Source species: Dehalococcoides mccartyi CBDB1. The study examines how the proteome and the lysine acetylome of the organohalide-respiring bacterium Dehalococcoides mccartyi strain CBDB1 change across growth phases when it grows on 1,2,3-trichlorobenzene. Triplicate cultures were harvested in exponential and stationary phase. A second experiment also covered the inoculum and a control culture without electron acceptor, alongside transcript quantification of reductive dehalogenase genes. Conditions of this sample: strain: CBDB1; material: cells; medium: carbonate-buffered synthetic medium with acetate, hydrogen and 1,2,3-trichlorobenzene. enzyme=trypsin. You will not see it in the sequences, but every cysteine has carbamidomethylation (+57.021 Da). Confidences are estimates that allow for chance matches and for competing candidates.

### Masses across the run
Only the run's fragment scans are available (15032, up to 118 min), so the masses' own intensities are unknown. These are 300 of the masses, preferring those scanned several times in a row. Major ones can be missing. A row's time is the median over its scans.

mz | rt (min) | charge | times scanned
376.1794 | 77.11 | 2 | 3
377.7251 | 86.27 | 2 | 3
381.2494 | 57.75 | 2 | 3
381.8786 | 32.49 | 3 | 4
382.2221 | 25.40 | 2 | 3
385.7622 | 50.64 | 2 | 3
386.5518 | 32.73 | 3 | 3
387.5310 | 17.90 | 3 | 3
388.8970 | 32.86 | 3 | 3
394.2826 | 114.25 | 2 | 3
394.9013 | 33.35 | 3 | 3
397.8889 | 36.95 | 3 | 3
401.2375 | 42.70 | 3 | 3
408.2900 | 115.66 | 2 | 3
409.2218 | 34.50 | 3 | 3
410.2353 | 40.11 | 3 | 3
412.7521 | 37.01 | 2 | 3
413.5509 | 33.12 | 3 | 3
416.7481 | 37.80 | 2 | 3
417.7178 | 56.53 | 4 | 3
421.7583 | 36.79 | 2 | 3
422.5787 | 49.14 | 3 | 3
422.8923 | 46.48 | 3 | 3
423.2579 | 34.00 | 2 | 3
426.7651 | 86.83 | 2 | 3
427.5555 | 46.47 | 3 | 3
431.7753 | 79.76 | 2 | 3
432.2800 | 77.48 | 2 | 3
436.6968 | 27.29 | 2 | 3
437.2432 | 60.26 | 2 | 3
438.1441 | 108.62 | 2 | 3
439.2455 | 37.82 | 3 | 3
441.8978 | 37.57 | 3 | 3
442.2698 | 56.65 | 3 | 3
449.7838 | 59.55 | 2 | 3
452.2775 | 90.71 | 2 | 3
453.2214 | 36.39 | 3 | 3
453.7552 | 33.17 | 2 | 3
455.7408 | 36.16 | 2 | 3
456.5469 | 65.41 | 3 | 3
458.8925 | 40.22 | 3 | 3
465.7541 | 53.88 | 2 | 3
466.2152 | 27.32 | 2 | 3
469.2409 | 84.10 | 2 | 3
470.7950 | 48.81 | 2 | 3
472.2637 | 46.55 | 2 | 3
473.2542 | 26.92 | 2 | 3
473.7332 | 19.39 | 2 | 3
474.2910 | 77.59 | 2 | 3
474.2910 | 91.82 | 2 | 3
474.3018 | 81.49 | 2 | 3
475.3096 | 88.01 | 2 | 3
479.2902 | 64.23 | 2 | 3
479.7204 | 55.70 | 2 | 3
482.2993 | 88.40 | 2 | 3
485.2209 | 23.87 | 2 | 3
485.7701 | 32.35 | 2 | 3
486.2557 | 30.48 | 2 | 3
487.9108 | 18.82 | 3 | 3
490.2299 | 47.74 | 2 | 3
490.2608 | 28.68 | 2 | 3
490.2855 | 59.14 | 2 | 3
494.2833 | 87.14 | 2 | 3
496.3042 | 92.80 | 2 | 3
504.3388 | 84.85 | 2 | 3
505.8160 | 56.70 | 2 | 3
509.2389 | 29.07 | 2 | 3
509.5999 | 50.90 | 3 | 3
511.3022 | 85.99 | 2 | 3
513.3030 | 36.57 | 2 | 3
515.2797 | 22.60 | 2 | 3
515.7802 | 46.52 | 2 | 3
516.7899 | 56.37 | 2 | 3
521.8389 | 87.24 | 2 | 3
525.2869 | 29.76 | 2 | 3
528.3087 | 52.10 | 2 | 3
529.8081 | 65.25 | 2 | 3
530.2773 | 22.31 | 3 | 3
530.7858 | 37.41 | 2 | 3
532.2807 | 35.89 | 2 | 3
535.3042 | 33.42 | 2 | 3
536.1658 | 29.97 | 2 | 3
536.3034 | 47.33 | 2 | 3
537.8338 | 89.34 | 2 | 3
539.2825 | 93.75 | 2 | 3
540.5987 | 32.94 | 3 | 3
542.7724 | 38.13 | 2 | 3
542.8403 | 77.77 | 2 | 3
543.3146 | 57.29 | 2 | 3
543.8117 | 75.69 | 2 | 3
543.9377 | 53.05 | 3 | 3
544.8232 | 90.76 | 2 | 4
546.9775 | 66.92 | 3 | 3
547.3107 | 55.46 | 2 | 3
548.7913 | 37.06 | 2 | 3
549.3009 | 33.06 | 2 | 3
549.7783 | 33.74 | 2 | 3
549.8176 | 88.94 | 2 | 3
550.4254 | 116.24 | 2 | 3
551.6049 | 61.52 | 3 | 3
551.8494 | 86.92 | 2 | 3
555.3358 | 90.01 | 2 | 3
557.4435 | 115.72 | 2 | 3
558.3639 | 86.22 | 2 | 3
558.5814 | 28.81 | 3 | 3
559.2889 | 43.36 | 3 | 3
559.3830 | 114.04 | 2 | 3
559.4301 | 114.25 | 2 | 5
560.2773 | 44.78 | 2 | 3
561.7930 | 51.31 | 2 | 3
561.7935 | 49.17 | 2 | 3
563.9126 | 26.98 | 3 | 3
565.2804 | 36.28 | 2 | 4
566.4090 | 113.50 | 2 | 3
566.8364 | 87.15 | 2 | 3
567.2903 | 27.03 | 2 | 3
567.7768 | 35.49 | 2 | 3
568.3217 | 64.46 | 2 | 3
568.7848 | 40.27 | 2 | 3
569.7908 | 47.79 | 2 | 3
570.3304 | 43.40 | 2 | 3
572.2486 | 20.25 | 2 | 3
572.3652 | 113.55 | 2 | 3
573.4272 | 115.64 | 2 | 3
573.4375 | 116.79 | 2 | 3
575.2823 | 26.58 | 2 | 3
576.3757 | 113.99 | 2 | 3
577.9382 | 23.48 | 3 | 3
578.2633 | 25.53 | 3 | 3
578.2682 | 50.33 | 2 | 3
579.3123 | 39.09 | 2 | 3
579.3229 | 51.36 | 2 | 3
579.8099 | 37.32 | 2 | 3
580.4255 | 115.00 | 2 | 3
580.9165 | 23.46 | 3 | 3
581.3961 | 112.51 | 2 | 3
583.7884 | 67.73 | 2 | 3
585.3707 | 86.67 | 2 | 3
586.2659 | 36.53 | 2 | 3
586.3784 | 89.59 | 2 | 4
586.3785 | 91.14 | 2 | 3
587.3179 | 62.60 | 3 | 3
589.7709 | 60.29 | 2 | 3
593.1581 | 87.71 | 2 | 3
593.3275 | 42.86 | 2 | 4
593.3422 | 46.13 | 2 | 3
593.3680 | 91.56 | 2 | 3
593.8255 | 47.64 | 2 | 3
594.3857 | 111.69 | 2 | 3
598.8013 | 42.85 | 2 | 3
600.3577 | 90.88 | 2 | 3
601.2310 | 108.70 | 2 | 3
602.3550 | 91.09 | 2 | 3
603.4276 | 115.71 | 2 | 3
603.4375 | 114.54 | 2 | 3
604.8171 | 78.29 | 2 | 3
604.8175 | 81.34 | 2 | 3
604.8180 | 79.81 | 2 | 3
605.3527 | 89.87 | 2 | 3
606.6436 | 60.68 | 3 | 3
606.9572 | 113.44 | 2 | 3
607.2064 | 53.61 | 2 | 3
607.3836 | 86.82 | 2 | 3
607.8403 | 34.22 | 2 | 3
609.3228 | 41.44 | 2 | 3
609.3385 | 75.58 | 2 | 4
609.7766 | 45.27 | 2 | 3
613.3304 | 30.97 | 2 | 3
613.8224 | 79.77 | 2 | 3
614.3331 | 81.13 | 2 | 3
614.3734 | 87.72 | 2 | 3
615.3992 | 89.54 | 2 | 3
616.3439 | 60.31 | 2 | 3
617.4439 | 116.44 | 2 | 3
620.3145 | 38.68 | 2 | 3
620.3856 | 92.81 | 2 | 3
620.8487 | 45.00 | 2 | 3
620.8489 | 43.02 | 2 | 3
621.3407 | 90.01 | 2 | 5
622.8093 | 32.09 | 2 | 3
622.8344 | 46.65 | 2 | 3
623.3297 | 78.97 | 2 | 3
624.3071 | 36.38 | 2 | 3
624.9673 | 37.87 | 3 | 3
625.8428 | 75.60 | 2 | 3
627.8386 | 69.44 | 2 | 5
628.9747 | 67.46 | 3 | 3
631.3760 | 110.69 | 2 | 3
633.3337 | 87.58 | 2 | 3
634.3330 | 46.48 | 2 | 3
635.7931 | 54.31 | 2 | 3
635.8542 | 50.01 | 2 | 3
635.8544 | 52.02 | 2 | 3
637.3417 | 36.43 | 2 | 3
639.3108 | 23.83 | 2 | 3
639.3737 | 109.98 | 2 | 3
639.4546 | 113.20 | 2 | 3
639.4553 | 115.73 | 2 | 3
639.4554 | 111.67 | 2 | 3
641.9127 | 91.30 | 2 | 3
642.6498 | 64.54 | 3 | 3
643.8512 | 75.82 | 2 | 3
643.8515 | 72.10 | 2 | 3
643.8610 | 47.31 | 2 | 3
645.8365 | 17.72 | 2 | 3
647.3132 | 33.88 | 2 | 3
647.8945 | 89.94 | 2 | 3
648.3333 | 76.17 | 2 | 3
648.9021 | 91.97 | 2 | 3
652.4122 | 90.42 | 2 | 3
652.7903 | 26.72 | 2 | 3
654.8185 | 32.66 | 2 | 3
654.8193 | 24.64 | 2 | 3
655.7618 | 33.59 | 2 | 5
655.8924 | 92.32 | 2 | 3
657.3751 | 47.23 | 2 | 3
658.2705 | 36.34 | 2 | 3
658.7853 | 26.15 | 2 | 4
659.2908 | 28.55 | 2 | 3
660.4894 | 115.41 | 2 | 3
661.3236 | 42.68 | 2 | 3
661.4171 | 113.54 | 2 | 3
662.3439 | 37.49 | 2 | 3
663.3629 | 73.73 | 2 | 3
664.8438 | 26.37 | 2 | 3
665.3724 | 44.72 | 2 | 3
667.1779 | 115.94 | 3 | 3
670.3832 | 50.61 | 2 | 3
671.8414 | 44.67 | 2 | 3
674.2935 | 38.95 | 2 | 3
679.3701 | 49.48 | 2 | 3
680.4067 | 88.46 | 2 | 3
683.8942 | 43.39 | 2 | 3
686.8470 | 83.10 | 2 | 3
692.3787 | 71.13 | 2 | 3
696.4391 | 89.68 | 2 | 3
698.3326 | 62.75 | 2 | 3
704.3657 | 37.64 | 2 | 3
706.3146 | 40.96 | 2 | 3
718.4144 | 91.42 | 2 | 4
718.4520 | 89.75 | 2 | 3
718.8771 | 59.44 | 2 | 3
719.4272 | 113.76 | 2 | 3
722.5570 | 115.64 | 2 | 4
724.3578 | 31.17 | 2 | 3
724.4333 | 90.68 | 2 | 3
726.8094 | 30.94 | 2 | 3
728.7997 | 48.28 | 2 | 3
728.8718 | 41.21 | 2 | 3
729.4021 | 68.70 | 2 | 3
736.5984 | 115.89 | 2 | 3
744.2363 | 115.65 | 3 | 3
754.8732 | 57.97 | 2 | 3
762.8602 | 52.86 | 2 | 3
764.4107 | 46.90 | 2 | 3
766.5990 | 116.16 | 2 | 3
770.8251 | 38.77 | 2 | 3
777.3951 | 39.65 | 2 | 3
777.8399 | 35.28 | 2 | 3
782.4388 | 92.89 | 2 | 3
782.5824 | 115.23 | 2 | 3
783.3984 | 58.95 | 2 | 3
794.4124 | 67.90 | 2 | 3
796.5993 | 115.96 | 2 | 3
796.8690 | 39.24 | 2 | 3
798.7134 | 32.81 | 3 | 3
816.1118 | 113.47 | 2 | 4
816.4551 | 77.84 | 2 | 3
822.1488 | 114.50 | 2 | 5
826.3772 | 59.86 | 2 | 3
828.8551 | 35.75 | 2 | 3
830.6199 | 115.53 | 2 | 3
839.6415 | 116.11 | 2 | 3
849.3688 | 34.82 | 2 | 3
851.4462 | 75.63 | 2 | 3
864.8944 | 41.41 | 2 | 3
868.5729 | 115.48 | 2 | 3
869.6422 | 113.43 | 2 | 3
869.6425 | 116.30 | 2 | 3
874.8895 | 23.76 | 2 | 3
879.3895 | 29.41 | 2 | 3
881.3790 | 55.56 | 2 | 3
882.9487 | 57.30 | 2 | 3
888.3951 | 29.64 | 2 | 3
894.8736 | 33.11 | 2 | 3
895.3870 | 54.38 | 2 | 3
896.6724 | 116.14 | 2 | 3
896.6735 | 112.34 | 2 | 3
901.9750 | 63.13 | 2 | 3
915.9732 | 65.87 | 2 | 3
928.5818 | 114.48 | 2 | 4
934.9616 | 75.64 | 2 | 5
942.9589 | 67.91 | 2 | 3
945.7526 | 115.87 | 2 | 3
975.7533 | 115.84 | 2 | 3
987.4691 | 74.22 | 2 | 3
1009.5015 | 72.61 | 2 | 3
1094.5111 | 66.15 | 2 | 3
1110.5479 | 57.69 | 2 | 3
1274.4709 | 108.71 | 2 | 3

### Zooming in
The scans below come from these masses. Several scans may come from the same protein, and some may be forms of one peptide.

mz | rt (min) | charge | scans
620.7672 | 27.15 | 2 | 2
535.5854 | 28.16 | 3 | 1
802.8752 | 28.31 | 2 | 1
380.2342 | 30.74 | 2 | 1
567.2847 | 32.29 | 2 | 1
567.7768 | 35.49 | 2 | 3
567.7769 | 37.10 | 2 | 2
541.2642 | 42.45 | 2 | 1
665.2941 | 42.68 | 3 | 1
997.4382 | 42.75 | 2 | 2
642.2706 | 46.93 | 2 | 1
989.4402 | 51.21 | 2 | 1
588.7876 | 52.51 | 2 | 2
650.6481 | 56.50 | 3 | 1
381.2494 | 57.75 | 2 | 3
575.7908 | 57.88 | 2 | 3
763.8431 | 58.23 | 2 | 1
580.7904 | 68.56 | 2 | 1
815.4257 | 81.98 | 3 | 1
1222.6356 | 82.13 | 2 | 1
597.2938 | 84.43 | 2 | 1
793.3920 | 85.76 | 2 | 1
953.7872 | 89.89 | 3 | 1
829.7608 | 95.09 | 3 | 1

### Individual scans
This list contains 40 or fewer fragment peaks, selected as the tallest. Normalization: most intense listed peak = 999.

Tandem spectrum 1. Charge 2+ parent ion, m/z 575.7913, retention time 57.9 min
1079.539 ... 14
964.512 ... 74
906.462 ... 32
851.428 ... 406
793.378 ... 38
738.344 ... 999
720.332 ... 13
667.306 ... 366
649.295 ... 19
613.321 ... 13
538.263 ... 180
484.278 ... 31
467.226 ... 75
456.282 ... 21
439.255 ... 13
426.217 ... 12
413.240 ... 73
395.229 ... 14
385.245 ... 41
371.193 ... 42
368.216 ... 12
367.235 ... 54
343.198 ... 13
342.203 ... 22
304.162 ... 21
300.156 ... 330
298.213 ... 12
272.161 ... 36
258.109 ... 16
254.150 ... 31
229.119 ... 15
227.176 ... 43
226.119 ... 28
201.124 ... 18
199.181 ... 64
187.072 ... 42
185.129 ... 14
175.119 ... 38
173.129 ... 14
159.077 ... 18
Possible identities: {"ADLLAEAYER": "99%"}
Annotation: 175.119 -> y1, 304.162 -> y2, 467.226 -> y3, 538.263 -> y4, 667.306 -> y5, 738.344 -> y6, 851.428 -> y7, 426.217 -> y7 2+, 964.512 -> y8, 1079.539 -> y9, 187.072 -> b2, 300.156 -> b3, 413.240 -> b4, 484.278 -> b5, 613.321 -> b6, 649.295 -> y5-H2O, 720.332 -> y6-H2O, 395.229 -> b4-H2O, 159.077 -> a2, 272.161 -> a3, 385.245 -> a4, 456.282 -> a5, 185.129 -> int(LA), 199.181 -> int(LL-CO), 201.124 -> int(DL-CO), 227.176 -> int(LL), 229.119 -> int(DL), 298.213 -> int(LLA), 342.203 -> int(DLL)

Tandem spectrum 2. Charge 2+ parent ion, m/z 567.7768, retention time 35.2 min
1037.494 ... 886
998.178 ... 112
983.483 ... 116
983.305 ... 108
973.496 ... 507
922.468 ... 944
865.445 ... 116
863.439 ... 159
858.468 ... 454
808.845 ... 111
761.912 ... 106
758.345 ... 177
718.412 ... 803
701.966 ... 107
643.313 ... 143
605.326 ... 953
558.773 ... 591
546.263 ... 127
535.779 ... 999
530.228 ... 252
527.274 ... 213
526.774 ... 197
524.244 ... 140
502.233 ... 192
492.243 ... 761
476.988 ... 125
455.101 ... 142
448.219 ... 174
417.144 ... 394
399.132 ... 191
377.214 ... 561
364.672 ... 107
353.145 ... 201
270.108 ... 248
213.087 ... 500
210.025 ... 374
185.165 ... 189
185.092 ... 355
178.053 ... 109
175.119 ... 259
Possible identities: {"PN(+0.98)GM(+15.99)LIDTTR": "99%"}
Annotation: 175.119 -> y1, 377.214 -> y3, 492.243 -> y4, 605.326 -> y5, 718.412 -> y6, 865.445 -> y7, 922.468 -> y8, 1037.494 -> y9, 213.087 -> b2, 270.108 -> b3, 417.144 -> b4, 530.228 -> b5, 643.313 -> b6, 758.345 -> b7, 858.468 -> y8-CH4SO, 973.496 -> y9-CH4SO, 353.145 -> b4-CH4SO, 399.132 -> b4-H2O, 185.092 -> a2, 502.233 -> a5, 535.779 -> parent-CH4SO 2+, 558.773 -> parent-H2O 2+

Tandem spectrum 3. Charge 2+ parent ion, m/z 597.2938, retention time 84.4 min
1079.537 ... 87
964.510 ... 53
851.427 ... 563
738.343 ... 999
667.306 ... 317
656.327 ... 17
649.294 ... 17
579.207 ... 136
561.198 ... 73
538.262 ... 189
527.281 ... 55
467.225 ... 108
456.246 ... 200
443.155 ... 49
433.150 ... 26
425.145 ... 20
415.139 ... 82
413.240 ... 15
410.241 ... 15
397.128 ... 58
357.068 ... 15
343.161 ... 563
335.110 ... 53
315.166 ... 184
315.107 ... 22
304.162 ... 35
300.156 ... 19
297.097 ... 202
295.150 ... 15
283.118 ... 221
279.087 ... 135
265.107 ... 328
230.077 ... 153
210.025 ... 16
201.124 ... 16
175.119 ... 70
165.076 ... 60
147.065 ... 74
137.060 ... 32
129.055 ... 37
Relative to scan 1, this peptide measures about 43.01 Da heavier. Recurring here: scan 1's y2, y3, y4, y5, y6, y7, y8 and y9. Shifted by that mass: scan 1's b2 to 230.077, b3 to 343.161, b4 to 456.246, b5 to 527.281, b6 to 656.327.
Possible identities: {"(+43.01)-ADLLAEAYER": "90%"}
Annotation: 175.119 -> y1, 304.162 -> y2, 467.225 -> y3, 538.262 -> y4, 667.306 -> y5, 738.343 -> y6, 851.427 -> y7, 964.510 -> y8, 1079.537 -> y9, 230.077 -> b2, 343.161 -> b3, 456.246 -> b4, 527.281 -> b5, 656.327 -> b6, 649.294 -> y5-H2O, 315.166 -> a3, 413.240 -> int(DLLA)

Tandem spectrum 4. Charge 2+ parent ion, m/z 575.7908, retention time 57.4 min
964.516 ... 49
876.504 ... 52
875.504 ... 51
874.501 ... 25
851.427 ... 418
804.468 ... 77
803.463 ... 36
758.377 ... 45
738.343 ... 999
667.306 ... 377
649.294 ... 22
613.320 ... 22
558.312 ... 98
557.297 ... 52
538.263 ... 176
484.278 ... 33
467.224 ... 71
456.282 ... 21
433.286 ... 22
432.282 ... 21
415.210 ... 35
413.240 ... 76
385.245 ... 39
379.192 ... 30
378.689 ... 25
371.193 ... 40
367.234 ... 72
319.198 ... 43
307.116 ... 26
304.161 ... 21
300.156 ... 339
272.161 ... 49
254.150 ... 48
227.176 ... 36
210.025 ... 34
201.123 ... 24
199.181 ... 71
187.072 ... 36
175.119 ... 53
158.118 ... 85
The same precursor as scan 1. The peaks in common include scan 1's y1, y2, y3, y4, y5, y6, y7 and y8.
Possible identities: {"ADLLAEAYER": "99%"}
Annotation: 175.119 -> y1, 304.161 -> y2, 467.224 -> y3, 538.263 -> y4, 667.306 -> y5, 738.343 -> y6, 851.427 -> y7, 964.516 -> y8, 187.072 -> b2, 300.156 -> b3, 413.240 -> b4, 484.278 -> b5, 613.320 -> b6, 649.294 -> y5-H2O, 272.161 -> a3, 385.245 -> a4, 456.282 -> a5, 199.181 -> int(LL-CO), 227.176 -> int(LL)

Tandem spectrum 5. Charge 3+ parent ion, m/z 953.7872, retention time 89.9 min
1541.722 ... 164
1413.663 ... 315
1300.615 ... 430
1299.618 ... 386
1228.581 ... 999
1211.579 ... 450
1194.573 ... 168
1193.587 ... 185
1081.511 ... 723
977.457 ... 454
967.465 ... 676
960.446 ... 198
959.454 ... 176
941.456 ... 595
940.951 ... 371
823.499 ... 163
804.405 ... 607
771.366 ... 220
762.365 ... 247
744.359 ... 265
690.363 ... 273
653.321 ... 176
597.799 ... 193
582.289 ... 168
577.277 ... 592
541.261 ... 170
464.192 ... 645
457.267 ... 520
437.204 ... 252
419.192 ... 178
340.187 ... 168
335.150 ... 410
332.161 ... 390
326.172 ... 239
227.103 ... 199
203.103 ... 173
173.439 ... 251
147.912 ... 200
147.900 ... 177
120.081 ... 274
Possible identities: {"TTFSPEVTNPLEQNAFNYNLLECR isolated at M+2": "99%"}
Annotation: 335.150 -> y2, 464.192 -> y3, 577.277 -> y4, 690.363 -> y5, 804.405 -> y6, 967.465 -> y7, 1081.511 -> y8, 541.261 -> y8 2+, 1228.581 -> y9, 1299.618 -> y10, 1413.663 -> y11, 1541.722 -> y12, 771.366 -> y12 2+, 940.951 -> y15 2+, 203.103 -> b2, 437.204 -> b4, 762.365 -> b7, 977.457 -> b9, 332.161 -> b3-H2O, 419.192 -> b4-H2O, 744.359 -> b7-H2O, 959.454 -> b9-H2O, 227.103 -> int(PE), 326.172 -> int(PEV), 340.187 -> int(PLE), 582.289 -> int(PLEQN), 653.321 -> int(PLEQNA), 120.081 -> imm. F, 941.456 -> y15 2+ isotope, 1300.615 -> y10 isotope

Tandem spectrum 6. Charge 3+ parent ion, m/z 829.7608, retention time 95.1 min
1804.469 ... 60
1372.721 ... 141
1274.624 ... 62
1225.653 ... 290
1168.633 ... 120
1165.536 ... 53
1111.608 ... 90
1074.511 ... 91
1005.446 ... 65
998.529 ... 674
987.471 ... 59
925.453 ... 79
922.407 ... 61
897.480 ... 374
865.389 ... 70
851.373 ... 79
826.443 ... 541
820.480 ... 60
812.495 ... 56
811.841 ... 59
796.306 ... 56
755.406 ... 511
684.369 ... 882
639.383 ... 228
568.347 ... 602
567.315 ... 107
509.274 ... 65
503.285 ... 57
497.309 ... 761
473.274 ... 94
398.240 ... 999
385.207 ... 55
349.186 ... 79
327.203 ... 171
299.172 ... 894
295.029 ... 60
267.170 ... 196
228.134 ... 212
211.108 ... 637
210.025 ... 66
Possible identities: {"(+43.01)-ALAVVAAGTCSAFGGITAAAPNPTGAK": "90%"}
Annotation: 473.274 -> y5, 684.369 -> y7, 755.406 -> y8, 826.443 -> y9, 897.480 -> y10, 998.529 -> y11, 1111.608 -> y12, 1168.633 -> y13, 1225.653 -> y14, 1372.721 -> y15, 228.134 -> b2, 299.172 -> b3, 398.240 -> b4, 497.309 -> b5, 568.347 -> b6, 639.383 -> b7, 987.471 -> y22-NH3 2+

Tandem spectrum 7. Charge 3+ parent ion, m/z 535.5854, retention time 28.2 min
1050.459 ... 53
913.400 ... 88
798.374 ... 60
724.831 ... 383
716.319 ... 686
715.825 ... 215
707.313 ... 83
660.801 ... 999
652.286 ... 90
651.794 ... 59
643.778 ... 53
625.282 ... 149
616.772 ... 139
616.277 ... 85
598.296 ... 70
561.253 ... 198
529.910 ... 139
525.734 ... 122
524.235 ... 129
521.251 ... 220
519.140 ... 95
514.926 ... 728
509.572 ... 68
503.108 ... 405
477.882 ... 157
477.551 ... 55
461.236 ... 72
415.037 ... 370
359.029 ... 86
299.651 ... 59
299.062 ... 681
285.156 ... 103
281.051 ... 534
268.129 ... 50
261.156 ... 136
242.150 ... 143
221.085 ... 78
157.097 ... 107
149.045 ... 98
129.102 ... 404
Possible identities: {"(+43.01)-IQAQAHDAEHAENK": "75%"}
Annotation: 261.156 -> y2, 461.236 -> y4, 598.296 -> y5, 299.651 -> y5 2+, 798.374 -> y7, 913.400 -> y8, 1050.459 -> y9, 525.734 -> y9 2+, 561.253 -> y10 2+, 625.282 -> y11 2+, 660.801 -> y12 2+, 724.831 -> y13 2+, 157.097 -> b1, 285.156 -> b2, 616.277 -> y11-H2O 2+, 616.772 -> y11-NH3 2+, 651.794 -> y12-H2O 2+, 652.286 -> y12-NH3 2+, 715.825 -> y13-H2O 2+, 716.319 -> y13-NH3 2+, 268.129 -> b2-NH3, 129.102 -> a1, 529.910 -> parent-NH3 3+

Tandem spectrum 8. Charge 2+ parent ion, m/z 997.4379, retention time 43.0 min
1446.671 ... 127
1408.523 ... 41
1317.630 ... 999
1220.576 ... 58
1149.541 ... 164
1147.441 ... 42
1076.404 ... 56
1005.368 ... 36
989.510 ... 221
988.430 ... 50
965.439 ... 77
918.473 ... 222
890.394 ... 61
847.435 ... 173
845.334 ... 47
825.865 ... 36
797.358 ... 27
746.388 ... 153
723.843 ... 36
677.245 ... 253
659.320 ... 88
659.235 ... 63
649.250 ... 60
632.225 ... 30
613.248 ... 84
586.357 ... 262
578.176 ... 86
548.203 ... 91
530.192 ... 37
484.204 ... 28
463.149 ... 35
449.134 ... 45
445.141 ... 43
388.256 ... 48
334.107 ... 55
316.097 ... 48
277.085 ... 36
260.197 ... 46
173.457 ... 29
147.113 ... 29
Possible identities: {"VDEGM(+15.99)EPACAATCPTGAIK": "99%"}
Annotation: 147.113 -> y1, 260.197 -> y2, 388.256 -> y4, 586.357 -> y6, 746.388 -> y7, 847.435 -> y8, 918.473 -> y9, 989.510 -> y10, 1149.541 -> y11, 1220.576 -> y12, 1317.630 -> y13, 659.320 -> y13 2+, 1446.671 -> y14, 723.843 -> y14 2+, 797.358 -> y15 2+, 825.865 -> y16 2+, 890.394 -> y17 2+, 548.203 -> b5, 677.245 -> b6, 845.334 -> b8, 1005.368 -> b9, 1076.404 -> b10, 1147.441 -> b11, 1408.523 -> b13, 484.204 -> b5-CH4SO, 530.192 -> b5-H2O, 613.248 -> b6-CH4SO, 659.235 -> b6-H2O, 649.250 -> a6, 965.439 -> parent-CH4SO 2+, 988.430 -> parent-H2O 2+, 277.085 -> int(M(+15.99)E), 316.097 -> int(EGM(+15.99)-H2O), 334.107 -> int(EGM(+15.99)), 449.134 -> int(DEGM(+15.99)), 463.149 -> int(EGM(+15.99)E)

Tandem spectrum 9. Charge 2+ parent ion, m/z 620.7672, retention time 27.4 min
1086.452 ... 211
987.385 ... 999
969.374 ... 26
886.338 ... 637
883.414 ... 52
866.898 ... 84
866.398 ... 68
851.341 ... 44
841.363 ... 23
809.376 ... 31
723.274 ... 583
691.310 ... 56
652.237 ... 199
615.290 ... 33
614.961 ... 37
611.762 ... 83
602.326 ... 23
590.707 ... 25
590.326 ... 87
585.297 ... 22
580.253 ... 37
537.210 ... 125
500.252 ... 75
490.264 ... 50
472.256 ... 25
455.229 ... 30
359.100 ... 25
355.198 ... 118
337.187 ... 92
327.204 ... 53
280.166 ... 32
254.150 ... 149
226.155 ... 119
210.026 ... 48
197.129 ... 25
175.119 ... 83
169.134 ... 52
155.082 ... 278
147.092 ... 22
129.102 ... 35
Possible identities: {"GPVTYADCSDR": "99%"}
Annotation: 175.119 -> y1, 537.210 -> y4, 652.237 -> y5, 723.274 -> y6, 886.338 -> y7, 987.385 -> y8, 1086.452 -> y9, 155.082 -> b2, 254.150 -> b3, 355.198 -> b4, 969.374 -> y8-H2O, 337.187 -> b4-H2O, 500.252 -> b5-H2O, 226.155 -> a3, 327.204 -> a4, 611.762 -> parent-H2O 2+, 169.134 -> int(PV-CO), 197.129 -> int(PV)

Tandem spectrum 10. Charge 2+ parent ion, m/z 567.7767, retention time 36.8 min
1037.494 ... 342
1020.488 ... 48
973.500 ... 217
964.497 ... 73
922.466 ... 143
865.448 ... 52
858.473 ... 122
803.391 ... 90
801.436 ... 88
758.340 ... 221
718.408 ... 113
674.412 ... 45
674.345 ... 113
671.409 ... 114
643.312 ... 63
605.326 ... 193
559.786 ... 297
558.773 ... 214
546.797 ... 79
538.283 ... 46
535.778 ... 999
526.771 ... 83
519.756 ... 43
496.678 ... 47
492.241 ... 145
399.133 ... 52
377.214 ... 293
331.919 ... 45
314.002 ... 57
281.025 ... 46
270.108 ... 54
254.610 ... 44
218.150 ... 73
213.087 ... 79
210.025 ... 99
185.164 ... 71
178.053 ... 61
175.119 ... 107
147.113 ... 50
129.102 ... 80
Same precursor as scan 2, but 2 min later. The peaks in common include that scan's y1, y3, y4, y5, y6, y7, y8 and y9.
Possible identities: {"PN(+0.98)GM(+15.99)LIDTTR": "99%"}
Annotation: 175.119 -> y1, 377.214 -> y3, 492.241 -> y4, 605.326 -> y5, 718.408 -> y6, 865.448 -> y7, 922.466 -> y8, 1037.494 -> y9, 213.087 -> b2, 270.108 -> b3, 643.312 -> b6, 758.340 -> b7, 858.473 -> y8-CH4SO, 973.500 -> y9-CH4SO, 399.133 -> b4-H2O, 535.778 -> parent-CH4SO 2+, 558.773 -> parent-H2O 2+

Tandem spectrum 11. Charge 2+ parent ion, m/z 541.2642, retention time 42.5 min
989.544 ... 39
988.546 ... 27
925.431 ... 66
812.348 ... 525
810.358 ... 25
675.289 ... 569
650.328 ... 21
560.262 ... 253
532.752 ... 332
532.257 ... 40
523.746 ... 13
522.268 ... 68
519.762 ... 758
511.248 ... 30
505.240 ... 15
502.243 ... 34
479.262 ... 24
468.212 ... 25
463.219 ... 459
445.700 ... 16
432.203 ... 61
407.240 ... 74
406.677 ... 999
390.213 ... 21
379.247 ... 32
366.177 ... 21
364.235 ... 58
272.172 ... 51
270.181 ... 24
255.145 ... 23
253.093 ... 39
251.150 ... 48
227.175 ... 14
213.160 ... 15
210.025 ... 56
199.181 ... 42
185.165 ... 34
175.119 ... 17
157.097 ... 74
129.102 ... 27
Possible identities: {"(+43.01)-LLHDQCPR": "85%"}
Annotation: 175.119 -> y1, 272.172 -> y2, 432.203 -> y3, 560.262 -> y4, 675.289 -> y5, 812.348 -> y6, 406.677 -> y6 2+, 925.431 -> y7, 463.219 -> y7 2+, 157.097 -> b1, 270.181 -> b2, 407.240 -> b3, 522.268 -> b4, 650.328 -> b5, 810.358 -> b6, 255.145 -> y2-NH3, 445.700 -> b7-NH3 2+, 129.102 -> a1, 379.247 -> a3, 532.257 -> parent-H2O 2+, 532.752 -> parent-NH3 2+, 251.150 -> int(LH), 253.093 -> int(HD), 366.177 -> int(LHD)

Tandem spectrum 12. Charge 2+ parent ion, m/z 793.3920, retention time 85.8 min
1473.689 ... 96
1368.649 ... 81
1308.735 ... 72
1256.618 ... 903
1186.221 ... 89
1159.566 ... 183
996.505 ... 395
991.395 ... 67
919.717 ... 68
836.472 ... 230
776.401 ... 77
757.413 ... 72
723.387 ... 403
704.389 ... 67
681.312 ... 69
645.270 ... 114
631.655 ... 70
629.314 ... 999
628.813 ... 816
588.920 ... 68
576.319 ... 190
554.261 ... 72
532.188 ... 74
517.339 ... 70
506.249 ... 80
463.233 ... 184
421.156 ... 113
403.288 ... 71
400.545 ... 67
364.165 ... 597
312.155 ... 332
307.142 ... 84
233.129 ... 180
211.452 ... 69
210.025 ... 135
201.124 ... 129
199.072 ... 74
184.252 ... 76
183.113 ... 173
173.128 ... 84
Possible identities: {"LSEPYCLFLVGCK": "99%"}
Annotation: 307.142 -> y2, 364.165 -> y3, 463.233 -> y4, 576.319 -> y5, 723.387 -> y6, 836.472 -> y7, 996.505 -> y8, 1159.566 -> y9, 1256.618 -> y10, 628.813 -> y10 2+, 201.124 -> b2, 183.113 -> b2-H2O, 312.155 -> b3-H2O, 173.128 -> a2, 421.156 -> int(PYC), 681.312 -> int(PYCLF), 629.314 -> y10 2+ isotope

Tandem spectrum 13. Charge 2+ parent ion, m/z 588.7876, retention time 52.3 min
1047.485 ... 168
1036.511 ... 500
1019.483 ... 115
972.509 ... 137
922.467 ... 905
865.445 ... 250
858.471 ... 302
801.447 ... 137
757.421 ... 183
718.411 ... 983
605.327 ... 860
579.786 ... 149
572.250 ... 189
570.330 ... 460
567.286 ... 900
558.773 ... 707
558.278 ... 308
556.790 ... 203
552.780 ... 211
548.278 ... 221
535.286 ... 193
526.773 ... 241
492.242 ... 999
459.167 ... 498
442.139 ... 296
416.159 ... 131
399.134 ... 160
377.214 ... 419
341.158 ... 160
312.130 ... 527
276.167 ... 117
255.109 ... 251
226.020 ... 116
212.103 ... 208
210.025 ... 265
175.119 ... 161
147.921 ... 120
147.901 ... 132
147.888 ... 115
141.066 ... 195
Compared with scan 2, the neutral mass is about 42.02 Da heavier. Recurring here: that scan's y1, y3, y4, y5, y6, y7 and y8. Shifted by that mass: that scan's b2 to 255.109, b3 to 312.130, b4 to 459.167, b5 to 572.250.
Possible identities: {"(+43.01)-PNGM(+15.99)LIDTTR": "90%"}
Annotation: 175.119 -> y1, 276.167 -> y2, 377.214 -> y3, 492.242 -> y4, 605.327 -> y5, 718.411 -> y6, 865.445 -> y7, 922.467 -> y8, 1036.511 -> y9, 141.066 -> b1, 255.109 -> b2, 312.130 -> b3, 459.167 -> b4, 572.250 -> b5, 801.447 -> y7-CH4SO, 858.471 -> y8-CH4SO, 972.509 -> y9-CH4SO, 1019.483 -> y9-NH3, 442.139 -> b4-NH3, 556.790 -> parent-CH4SO 2+, 579.786 -> parent-H2O 2+

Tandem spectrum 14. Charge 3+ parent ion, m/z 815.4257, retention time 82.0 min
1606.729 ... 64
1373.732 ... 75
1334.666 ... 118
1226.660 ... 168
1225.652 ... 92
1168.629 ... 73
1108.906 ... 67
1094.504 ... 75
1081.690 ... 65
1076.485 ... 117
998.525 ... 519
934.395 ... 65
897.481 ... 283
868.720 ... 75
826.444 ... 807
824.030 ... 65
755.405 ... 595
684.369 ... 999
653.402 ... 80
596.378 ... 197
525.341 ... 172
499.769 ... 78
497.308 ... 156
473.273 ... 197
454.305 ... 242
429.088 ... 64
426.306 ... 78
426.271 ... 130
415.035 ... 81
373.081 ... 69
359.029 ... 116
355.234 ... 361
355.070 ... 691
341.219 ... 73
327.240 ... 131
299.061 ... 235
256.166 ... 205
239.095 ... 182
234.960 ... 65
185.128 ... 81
Compared with scan 6, this peptide measures about 43.01 Da lighter. The peaks in common include scan 6's y5, y7, y8, y9, y10, y11, y13 and y14. Shifted by that mass: scan 6's b2 to 185.128, b3 to 256.166, b4 to 355.234, b5 to 454.305, b6 to 525.341.
Possible identities: {"ALAVVAAGTCSAFGGITAAAPNPTGAK": "99%"}
Annotation: 473.273 -> y5, 684.369 -> y7, 755.405 -> y8, 826.444 -> y9, 897.481 -> y10, 998.525 -> y11, 499.769 -> y11 2+, 1168.629 -> y13, 1225.652 -> y14, 185.128 -> b2, 256.166 -> b3, 355.234 -> b4, 454.305 -> b5, 525.341 -> b6, 596.378 -> b7, 653.402 -> b8, 327.240 -> a4, 426.306 -> a5, 341.219 -> int(AVVA)

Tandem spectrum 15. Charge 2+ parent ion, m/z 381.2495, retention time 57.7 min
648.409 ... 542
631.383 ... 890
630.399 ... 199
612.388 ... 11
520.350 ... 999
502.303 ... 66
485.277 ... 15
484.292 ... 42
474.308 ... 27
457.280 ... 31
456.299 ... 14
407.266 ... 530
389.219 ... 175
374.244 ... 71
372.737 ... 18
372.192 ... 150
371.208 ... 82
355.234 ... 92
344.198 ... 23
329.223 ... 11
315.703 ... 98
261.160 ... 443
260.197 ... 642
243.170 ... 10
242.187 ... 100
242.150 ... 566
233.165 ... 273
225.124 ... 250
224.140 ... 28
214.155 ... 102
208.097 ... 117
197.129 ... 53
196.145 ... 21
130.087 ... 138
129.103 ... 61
Possible identities: {"GIAFLLK": "30%"}
Annotation: 260.197 -> y2, 520.350 -> y4, 242.150 -> b3, 389.219 -> b4, 502.303 -> b5, 129.103 -> y1-H2O, 130.087 -> y1-NH3, 242.187 -> y2-H2O, 243.170 -> y2-NH3, 224.140 -> b3-H2O, 371.208 -> b4-H2O, 484.292 -> b5-H2O, 214.155 -> a3, 474.308 -> a5, 372.737 -> parent-NH3 2+, 233.165 -> int(FL-CO), 261.160 -> int(FL), 374.244 -> int(FLL)

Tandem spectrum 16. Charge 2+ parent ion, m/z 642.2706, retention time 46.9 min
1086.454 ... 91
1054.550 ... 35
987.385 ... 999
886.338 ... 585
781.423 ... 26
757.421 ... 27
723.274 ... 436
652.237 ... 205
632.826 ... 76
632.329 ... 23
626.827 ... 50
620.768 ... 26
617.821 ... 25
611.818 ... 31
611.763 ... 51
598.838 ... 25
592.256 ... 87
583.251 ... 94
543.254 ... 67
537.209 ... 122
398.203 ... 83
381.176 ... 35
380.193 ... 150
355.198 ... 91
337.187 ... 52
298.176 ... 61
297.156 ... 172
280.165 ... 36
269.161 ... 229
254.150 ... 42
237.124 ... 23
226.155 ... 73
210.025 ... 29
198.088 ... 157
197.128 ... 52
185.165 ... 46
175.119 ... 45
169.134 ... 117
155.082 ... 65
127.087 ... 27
Against scan 9, this peptide measures about 43.01 Da heavier. The peaks in common include scan 9's y1, y4, y5, y6, y7, y8 and y9. Moved by the same mass: scan 9's b2 to 198.088, b3 to 297.156, b4 to 398.203.
Possible identities: {"(+43.01)-GPVTYADCSDR": "90%"}
Annotation: 175.119 -> y1, 537.209 -> y4, 652.237 -> y5, 723.274 -> y6, 886.338 -> y7, 987.385 -> y8, 1086.454 -> y9, 592.256 -> y10 2+, 198.088 -> b2, 297.156 -> b3, 398.203 -> b4, 583.251 -> y10-H2O 2+, 380.193 -> b4-H2O, 543.254 -> b5-H2O, 269.161 -> a3, 169.134 -> int(PV-CO), 197.128 -> int(PV), 280.165 -> int(PVT-H2O), 298.176 -> int(PVT)

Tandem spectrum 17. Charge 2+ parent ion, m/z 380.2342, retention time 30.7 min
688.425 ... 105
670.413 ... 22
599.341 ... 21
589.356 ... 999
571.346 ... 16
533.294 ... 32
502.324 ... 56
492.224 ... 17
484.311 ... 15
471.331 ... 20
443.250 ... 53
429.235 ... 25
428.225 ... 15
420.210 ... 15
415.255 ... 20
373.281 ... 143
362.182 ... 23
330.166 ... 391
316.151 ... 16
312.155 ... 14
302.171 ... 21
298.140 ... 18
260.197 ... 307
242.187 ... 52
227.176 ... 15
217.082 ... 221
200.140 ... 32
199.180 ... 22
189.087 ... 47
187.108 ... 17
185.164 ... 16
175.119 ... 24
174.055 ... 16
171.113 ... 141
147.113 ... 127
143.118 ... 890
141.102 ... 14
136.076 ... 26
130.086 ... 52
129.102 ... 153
Possible identities: {"AVSEILK": "99%"}
Annotation: 147.113 -> y1, 260.197 -> y2, 373.281 -> y3, 502.324 -> y4, 589.356 -> y5, 688.425 -> y6, 171.113 -> b2, 129.102 -> y1-H2O, 130.086 -> y1-NH3, 242.187 -> y2-H2O, 484.311 -> y4-H2O, 571.346 -> y5-H2O, 670.413 -> y6-H2O, 143.118 -> a2, 187.108 -> int(VS), 189.087 -> int(SE-CO), 199.180 -> int(IL-CO), 217.082 -> int(SE), 227.176 -> int(IL), 298.140 -> int(VSE-H2O), 312.155 -> int(SEI-H2O), 316.151 -> int(VSE), 330.166 -> int(SEI), 429.235 -> int(VSEI), 443.250 -> int(SEIL)

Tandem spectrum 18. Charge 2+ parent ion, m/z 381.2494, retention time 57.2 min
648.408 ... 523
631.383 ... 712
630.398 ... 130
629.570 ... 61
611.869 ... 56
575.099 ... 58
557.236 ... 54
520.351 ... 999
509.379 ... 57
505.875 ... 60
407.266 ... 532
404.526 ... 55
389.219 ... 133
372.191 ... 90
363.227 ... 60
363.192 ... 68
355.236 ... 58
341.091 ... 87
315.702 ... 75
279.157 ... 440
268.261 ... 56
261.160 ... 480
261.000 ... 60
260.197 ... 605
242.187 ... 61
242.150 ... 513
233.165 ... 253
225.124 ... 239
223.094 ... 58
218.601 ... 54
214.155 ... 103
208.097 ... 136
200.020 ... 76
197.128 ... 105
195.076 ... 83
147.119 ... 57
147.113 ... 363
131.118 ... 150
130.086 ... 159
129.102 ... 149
Possible identities: {"GIAFLLK": "50%", "IGAFLLK": "20%"}
The order of two neighbouring residues is in doubt.
Annotation, assuming the first: 147.113 -> y1, 260.197 -> y2, 520.351 -> y4, 242.150 -> b3, 389.219 -> b4, 129.102 -> y1-H2O, 130.086 -> y1-NH3, 242.187 -> y2-H2O, 214.155 -> a3

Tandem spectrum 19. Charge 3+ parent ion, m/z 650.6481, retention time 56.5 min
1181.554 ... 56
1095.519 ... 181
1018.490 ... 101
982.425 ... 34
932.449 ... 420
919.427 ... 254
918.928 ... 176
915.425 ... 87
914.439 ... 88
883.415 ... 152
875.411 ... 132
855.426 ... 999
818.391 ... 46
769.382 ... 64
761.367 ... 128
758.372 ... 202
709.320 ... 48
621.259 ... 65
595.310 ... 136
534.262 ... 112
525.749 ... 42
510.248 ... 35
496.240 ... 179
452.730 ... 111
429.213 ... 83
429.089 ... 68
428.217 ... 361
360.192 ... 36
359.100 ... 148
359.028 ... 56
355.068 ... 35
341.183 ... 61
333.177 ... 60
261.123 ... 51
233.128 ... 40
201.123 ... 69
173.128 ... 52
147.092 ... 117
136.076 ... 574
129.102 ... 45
Possible identities: {"LSNNPDKYYPYVYGEK": "99%"}
Annotation: 333.177 -> y3, 496.240 -> y4, 595.310 -> y5, 758.372 -> y6, 855.426 -> y7, 428.217 -> y7 2+, 1018.490 -> y8, 1181.554 -> y9, 761.367 -> y12 2+, 818.391 -> y13 2+, 875.411 -> y14 2+, 918.928 -> y15 2+, 201.123 -> b2, 429.213 -> b4, 769.382 -> b7, 932.449 -> b8, 1095.519 -> b9, 129.102 -> y1-H2O, 914.439 -> b8-H2O, 915.425 -> b8-NH3, 173.128 -> a2, 233.128 -> int(YP-CO), 261.123 -> int(YP), 341.183 -> int(PDK), 360.192 -> int(PYV), 709.320 -> int(PYVYGE), 136.076 -> imm. Y, 919.427 -> y15 2+ isotope

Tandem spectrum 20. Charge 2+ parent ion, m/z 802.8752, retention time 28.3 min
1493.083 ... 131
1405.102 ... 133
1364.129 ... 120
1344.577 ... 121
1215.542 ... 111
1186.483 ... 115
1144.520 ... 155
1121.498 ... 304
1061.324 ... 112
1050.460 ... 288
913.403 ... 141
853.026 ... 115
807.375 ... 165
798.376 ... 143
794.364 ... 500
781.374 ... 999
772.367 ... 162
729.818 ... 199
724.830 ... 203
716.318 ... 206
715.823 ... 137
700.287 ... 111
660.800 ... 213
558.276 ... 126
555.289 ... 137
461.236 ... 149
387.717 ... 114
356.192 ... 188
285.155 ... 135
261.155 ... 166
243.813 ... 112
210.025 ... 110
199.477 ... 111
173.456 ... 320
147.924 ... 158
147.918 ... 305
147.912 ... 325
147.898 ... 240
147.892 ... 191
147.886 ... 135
Possible identities: {"(+43.01)-IQAQAHDAEHAENK": "90%"}
Annotation: 261.155 -> y2, 461.236 -> y4, 798.376 -> y7, 913.403 -> y8, 1050.460 -> y9, 1121.498 -> y10, 660.800 -> y12 2+, 724.830 -> y13 2+, 285.155 -> b2, 356.192 -> b3, 555.289 -> b5, 807.375 -> b7, 1144.520 -> b10, 1215.542 -> b11, 729.818 -> b13 2+, 715.823 -> y13-H2O 2+, 716.318 -> y13-NH3 2+, 794.364 -> parent-NH3 2+

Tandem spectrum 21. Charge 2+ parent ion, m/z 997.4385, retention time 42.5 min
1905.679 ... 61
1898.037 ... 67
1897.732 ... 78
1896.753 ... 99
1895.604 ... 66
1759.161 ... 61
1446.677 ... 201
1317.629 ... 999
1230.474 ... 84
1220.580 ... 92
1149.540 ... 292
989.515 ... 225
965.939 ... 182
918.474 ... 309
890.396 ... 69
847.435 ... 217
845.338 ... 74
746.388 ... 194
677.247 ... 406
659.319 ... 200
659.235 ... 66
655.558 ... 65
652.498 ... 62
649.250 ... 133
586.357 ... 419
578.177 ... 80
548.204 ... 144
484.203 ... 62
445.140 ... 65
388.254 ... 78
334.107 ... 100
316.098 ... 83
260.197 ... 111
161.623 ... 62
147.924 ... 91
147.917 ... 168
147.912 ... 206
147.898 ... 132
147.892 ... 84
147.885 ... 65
Same precursor as scan 8. Shared peaks include that scan's y9, y10, y11, y12, y13, y13 2+, y14 and y17 2+.
Possible identities: {"VDEGM(+15.99)EPACAATCPTGAIK": "99%"}
Annotation: 260.197 -> y2, 388.254 -> y4, 586.357 -> y6, 746.388 -> y7, 847.435 -> y8, 918.474 -> y9, 989.515 -> y10, 1149.540 -> y11, 1220.580 -> y12, 1317.629 -> y13, 659.319 -> y13 2+, 1446.677 -> y14, 890.396 -> y17 2+, 548.204 -> b5, 677.247 -> b6, 845.338 -> b8, 484.203 -> b5-CH4SO, 659.235 -> b6-H2O, 1230.474 -> b12-H2O, 649.250 -> a6, 316.098 -> int(EGM(+15.99)-H2O), 334.107 -> int(EGM(+15.99))

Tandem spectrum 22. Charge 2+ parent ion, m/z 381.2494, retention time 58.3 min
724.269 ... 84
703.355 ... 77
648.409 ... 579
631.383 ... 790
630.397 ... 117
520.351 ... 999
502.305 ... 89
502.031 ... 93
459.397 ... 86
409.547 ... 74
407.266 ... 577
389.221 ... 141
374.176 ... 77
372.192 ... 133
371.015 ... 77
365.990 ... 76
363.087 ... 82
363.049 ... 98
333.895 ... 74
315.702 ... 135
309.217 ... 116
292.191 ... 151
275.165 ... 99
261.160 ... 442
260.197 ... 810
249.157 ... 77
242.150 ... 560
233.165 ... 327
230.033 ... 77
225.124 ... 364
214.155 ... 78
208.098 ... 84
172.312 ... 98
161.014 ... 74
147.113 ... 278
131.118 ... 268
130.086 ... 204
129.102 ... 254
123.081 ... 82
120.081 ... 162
Possible identities: {"GIAFLLK": "35%", "IGAFLLK": "20%"}
The order of two neighbouring residues is in doubt.
Annotation, assuming the first: 147.113 -> y1, 260.197 -> y2, 520.351 -> y4, 242.150 -> b3, 389.221 -> b4, 502.305 -> b5, 129.102 -> y1-H2O, 130.086 -> y1-NH3, 214.155 -> a3, 120.081 -> imm. F

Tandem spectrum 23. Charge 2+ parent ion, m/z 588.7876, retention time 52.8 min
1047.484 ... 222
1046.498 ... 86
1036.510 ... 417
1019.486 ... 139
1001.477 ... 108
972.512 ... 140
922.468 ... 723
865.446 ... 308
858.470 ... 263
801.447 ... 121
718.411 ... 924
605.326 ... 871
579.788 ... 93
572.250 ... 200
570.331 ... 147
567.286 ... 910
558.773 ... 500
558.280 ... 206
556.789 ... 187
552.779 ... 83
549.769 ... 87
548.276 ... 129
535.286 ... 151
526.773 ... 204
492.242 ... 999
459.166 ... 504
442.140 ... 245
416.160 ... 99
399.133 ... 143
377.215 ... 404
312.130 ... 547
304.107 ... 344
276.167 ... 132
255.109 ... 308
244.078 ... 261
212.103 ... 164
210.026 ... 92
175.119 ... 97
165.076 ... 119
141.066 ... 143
Same precursor as scan 13. Shared peaks include that scan's y2, y3, y4, y5, y6, y7, y8 and y9.
Possible identities: {"(+43.01)-PNGM(+15.99)LIDTTR": "90%"}
Annotation: 175.119 -> y1, 276.167 -> y2, 377.215 -> y3, 492.242 -> y4, 605.326 -> y5, 718.411 -> y6, 865.446 -> y7, 922.468 -> y8, 1036.510 -> y9, 141.066 -> b1, 255.109 -> b2, 312.130 -> b3, 459.166 -> b4, 572.250 -> b5, 801.447 -> y7-CH4SO, 858.470 -> y8-CH4SO, 972.512 -> y9-CH4SO, 1019.486 -> y9-NH3, 442.140 -> b4-NH3, 556.789 -> parent-CH4SO 2+, 579.788 -> parent-H2O 2+

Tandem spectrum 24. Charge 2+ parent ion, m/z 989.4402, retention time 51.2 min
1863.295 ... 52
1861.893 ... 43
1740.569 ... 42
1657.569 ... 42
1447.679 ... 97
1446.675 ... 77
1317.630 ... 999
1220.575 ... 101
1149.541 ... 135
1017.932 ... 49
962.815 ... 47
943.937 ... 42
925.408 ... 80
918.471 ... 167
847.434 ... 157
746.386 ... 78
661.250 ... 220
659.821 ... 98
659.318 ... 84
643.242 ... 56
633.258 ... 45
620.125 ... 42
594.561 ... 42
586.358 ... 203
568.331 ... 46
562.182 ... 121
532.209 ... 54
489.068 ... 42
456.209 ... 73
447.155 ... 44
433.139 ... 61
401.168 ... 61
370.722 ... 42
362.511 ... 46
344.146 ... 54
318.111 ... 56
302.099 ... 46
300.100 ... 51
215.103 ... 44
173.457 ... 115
Against scan 8, this peptide measures about 16.00 Da lighter. The peaks in common include that scan's y7, y8, y9, y11, y12, y13, y13 2+ and y14. Shifted by that mass: that scan's b5 to 532.209, b6 to 661.250.
Possible identities: {"VDEGMEPACAATCPTGAIK": "99%"}
Annotation: 586.358 -> y6, 746.386 -> y7, 847.434 -> y8, 918.471 -> y9, 1149.541 -> y11, 1220.575 -> y12, 1317.630 -> y13, 659.318 -> y13 2+, 1446.675 -> y14, 215.103 -> b2, 344.146 -> b3, 401.168 -> b4, 532.209 -> b5, 661.250 -> b6, 643.242 -> b6-H2O, 633.258 -> a6, 300.100 -> int(EGM-H2O), 302.099 -> int(DEG), 318.111 -> int(EGM), 433.139 -> int(DEGM), 447.155 -> int(EGME), 659.821 -> y13 2+ isotope, 1447.679 -> y14 isotope

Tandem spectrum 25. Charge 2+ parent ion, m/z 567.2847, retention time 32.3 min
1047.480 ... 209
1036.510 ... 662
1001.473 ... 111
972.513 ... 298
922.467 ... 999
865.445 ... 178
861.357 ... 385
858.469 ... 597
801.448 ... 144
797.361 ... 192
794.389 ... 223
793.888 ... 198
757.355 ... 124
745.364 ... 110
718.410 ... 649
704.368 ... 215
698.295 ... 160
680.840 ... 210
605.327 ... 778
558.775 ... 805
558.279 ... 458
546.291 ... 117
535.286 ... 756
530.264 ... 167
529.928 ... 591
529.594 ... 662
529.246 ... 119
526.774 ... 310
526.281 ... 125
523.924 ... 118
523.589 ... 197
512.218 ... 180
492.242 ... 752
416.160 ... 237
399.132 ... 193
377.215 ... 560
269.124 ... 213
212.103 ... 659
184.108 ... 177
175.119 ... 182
Compared with scan 10, the neutral mass is about 0.98 Da lighter. Shared peaks include scan 10's y1, y3, y4, y5, y6, y7 and y8. Shifted by that mass: that scan's b2 to 212.103, b3 to 269.124, b7 to 757.355, y9 to 1036.510.
Possible identities: {"PNGM(+15.99)LIDTTR": "99%"}
Annotation: 175.119 -> y1, 377.215 -> y3, 492.242 -> y4, 605.327 -> y5, 718.410 -> y6, 865.445 -> y7, 922.467 -> y8, 1036.510 -> y9, 212.103 -> b2, 269.124 -> b3, 416.160 -> b4, 529.246 -> b5, 757.355 -> b7, 801.448 -> y7-CH4SO, 858.469 -> y8-CH4SO, 972.513 -> y9-CH4SO, 399.132 -> b4-NH3, 512.218 -> b5-NH3, 184.108 -> a2, 535.286 -> parent-CH4SO 2+, 558.279 -> parent-H2O 2+, 558.775 -> parent-NH3 2+

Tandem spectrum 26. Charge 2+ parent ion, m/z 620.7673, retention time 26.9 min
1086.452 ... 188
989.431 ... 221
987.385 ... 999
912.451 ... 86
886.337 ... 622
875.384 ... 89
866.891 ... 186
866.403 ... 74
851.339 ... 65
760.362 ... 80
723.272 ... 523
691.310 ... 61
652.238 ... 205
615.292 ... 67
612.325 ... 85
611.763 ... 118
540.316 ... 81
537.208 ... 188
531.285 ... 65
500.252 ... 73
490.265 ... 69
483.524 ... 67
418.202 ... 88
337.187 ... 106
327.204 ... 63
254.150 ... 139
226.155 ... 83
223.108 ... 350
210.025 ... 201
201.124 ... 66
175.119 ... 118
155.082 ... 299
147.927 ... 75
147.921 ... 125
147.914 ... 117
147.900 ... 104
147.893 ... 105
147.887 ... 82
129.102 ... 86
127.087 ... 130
Same precursor as scan 9. Recurring here: scan 9's b3, y1, y4, y5, y6, y7, y8 and y9.
Possible identities: {"GPVTYADCSDR": "99%"}
Annotation: 175.119 -> y1, 537.208 -> y4, 652.238 -> y5, 723.272 -> y6, 886.337 -> y7, 987.385 -> y8, 1086.452 -> y9, 155.082 -> b2, 254.150 -> b3, 337.187 -> b4-H2O, 500.252 -> b5-H2O, 127.087 -> a2, 226.155 -> a3, 611.763 -> parent-H2O 2+, 201.124 -> int(VT)

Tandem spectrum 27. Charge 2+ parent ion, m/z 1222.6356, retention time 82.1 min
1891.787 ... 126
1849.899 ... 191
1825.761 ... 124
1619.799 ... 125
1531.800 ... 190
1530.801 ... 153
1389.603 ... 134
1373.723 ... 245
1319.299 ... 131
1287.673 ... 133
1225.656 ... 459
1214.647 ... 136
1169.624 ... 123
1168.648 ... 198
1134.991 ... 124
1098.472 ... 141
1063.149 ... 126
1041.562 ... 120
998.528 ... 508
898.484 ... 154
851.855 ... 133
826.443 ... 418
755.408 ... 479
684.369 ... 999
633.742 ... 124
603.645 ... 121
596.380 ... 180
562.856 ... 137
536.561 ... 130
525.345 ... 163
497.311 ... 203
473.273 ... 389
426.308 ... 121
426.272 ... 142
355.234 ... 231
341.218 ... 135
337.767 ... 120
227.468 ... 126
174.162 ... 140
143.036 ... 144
Same neutral mass as scan 14, in a different charge state and at about the same time. Shared peaks include that scan's b6, b7, y5, y7, y8, y9, y11 and y14.
Possible identities: {"ALAVVAAGTCSAFGGITAAAPNPTGAK": "90%"}
Annotation: 473.273 -> y5, 684.369 -> y7, 755.408 -> y8, 826.443 -> y9, 998.528 -> y11, 1225.656 -> y14, 1530.801 -> y17, 355.234 -> b4, 525.345 -> b6, 596.380 -> b7, 341.218 -> int(AVVA), 1531.800 -> y17 isotope

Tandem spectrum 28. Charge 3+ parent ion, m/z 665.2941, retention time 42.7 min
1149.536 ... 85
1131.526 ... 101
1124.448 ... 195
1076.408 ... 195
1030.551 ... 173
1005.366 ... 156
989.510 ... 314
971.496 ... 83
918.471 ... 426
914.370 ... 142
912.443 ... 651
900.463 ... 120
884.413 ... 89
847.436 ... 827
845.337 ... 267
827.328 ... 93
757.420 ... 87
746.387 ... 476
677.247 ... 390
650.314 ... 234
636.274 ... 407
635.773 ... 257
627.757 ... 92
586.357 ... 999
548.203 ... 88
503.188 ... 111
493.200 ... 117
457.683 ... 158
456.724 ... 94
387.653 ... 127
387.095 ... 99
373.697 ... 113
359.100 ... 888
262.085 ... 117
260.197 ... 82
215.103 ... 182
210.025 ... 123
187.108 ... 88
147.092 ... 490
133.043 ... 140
Same neutral mass as scan 8, at another charge and at about the same time. The peaks in common include scan 8's b10, y2, y6, y7, y8, y9, y10 and y11.
Possible identities: {"VDEGM(+15.99)EPACAATCPTGAIK": "99%"}
Annotation: 260.197 -> y2, 586.357 -> y6, 746.387 -> y7, 373.697 -> y7 2+, 847.436 -> y8, 918.471 -> y9, 989.510 -> y10, 1149.536 -> y11, 215.103 -> b2, 548.203 -> b5, 677.247 -> b6, 845.337 -> b8, 1005.366 -> b9, 1076.408 -> b10, 900.463 -> y9-H2O, 971.496 -> y10-H2O, 1131.526 -> y11-H2O, 650.314 -> y13-H2O 2+, 827.328 -> b8-H2O, 187.108 -> a2, 262.085 -> int(TC), 133.043 -> imm. C(cam)

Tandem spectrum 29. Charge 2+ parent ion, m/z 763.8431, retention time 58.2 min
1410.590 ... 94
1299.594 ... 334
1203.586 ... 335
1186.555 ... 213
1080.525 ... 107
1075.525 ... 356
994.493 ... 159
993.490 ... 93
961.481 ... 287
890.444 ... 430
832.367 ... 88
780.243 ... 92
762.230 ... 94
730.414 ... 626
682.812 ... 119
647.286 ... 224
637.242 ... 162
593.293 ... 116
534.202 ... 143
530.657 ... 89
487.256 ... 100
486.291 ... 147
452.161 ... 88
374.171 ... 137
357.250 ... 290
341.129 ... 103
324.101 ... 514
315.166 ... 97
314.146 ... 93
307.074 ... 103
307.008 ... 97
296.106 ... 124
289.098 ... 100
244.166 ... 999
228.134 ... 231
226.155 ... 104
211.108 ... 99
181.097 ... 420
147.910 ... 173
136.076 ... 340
Possible identities: {"YCQNACPFEIPK": "99%"}
Annotation: 244.166 -> y2, 357.250 -> y3, 486.291 -> y4, 730.414 -> y6, 890.444 -> y7, 961.481 -> y8, 1075.525 -> y9, 1203.586 -> y10, 324.101 -> b2, 452.161 -> b3, 637.242 -> b5, 226.155 -> y2-H2O, 1186.555 -> y10-NH3, 593.293 -> y10-H2O 2+, 780.243 -> b6-NH3, 296.106 -> a2, 289.098 -> int(CQ), 314.146 -> int(QNA), 374.171 -> int(PFE), 487.256 -> int(PFEI), 534.202 -> int(CPFE), 136.076 -> imm. Y

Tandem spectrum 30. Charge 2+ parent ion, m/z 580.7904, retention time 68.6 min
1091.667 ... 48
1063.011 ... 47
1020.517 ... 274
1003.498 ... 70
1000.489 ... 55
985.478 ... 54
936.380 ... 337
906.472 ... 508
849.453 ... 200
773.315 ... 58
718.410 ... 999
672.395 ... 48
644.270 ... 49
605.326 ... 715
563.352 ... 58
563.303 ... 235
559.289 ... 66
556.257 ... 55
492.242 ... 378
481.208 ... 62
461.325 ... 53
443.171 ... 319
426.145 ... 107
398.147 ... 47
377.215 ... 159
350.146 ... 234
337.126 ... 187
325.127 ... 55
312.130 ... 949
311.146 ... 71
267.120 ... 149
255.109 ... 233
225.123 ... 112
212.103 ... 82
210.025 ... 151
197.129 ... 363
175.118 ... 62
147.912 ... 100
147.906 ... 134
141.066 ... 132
Relative to scan 13, this peptide measures about 15.99 Da lighter. The peaks in common include scan 13's b1, b2, b3, y1, y3, y4, y5 and y6. Shifted by that mass: scan 13's b4 to 443.171, b5 to 556.257, y7 to 849.453, y8 to 906.472, y9 to 1020.517.
Possible identities: {"(+43.01)-PNGMLIDTTR": "85%"}
Annotation: 175.118 -> y1, 377.215 -> y3, 492.242 -> y4, 605.326 -> y5, 718.410 -> y6, 849.453 -> y7, 906.472 -> y8, 1020.517 -> y9, 141.066 -> b1, 255.109 -> b2, 312.130 -> b3, 443.171 -> b4, 556.257 -> b5, 1003.498 -> y9-NH3, 426.145 -> b4-NH3

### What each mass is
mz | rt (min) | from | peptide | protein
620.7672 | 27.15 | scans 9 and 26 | GPVTYADCSDR | hupS
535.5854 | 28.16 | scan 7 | (+43.01)-IQAQAHDAEHAENK (uncertain) | cbdbA131, if the peptide is right
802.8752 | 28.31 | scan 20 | (+43.01)-IQAQAHDAEHAENK | cbdbA131
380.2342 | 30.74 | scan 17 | AVSEILK | hupS
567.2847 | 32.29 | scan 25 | PNGM(+15.99)LIDTTR | cbdbA131
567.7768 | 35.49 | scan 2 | PN(+0.98)GM(+15.99)LIDTTR | cbdbA131
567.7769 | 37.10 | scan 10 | PN(+0.98)GM(+15.99)LIDTTR | cbdbA131
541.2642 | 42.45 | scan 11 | (+43.01)-LLHDQCPR | hupS
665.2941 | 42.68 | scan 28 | VDEGM(+15.99)EPACAATCPTGAIK | cbdbA131
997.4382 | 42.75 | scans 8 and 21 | VDEGM(+15.99)EPACAATCPTGAIK | cbdbA131
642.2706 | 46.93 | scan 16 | (+43.01)-GPVTYADCSDR | hupS
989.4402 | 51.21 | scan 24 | VDEGMEPACAATCPTGAIK | cbdbA131
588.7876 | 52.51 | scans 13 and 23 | (+43.01)-PNGM(+15.99)LIDTTR | cbdbA131
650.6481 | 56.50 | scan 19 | LSNNPDKYYPYVYGEK | cbdbA131
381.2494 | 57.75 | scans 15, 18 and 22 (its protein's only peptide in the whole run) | GIAFLLK (uncertain) | 5-methylcytosine-specific restriction enzyme subunit McrC (A0AB33HYL7), if the peptide is right (rests on one peptide)
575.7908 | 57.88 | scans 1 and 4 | ADLLAEAYER | cbdbA131
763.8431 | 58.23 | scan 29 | YCQNACPFEIPK | cbdbA131
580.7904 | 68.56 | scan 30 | (+43.01)-PNGMLIDTTR | cbdbA131
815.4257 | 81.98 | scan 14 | ALAVVAAGTCSAFGGITAAAPNPTGAK | hupS
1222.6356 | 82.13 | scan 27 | ALAVVAAGTCSAFGGITAAAPNPTGAK | hupS
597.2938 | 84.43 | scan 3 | (+43.01)-ADLLAEAYER | cbdbA131
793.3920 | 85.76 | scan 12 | LSEPYCLFLVGCK | hupS
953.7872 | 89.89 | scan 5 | TTFSPEVTNPLEQNAFNYNLLECR isolated at M+2 | cbdbA131
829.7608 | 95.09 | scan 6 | (+43.01)-ALAVVAAGTCSAFGGITAAAPNPTGAK | hupS

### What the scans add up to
- Scans 1, 2, 3, 4, 5, 8, 10, 13, 19, 20, 21, 23, 24, 25, 28, 29 and 30: 7 peptides of Ni/Fe hydrogenase, iron-sulfur cluster-binding subunit (cbdbA131, A0A916KLK3). These scans cover residues 2-11, 33-56, 110-121, 141-159, 164-189 and 250-263 of its 267 residues. Scan 7 may belong here too.
- Scans 6, 9, 11, 12, 14, 16, 17, 26 and 27: 5 peptides of Ni/Fe hydrogenase small subunit (hupS, A0A916KLJ6). These scans cover residues 151-184, 235-242 and 255-278 of its 354 residues.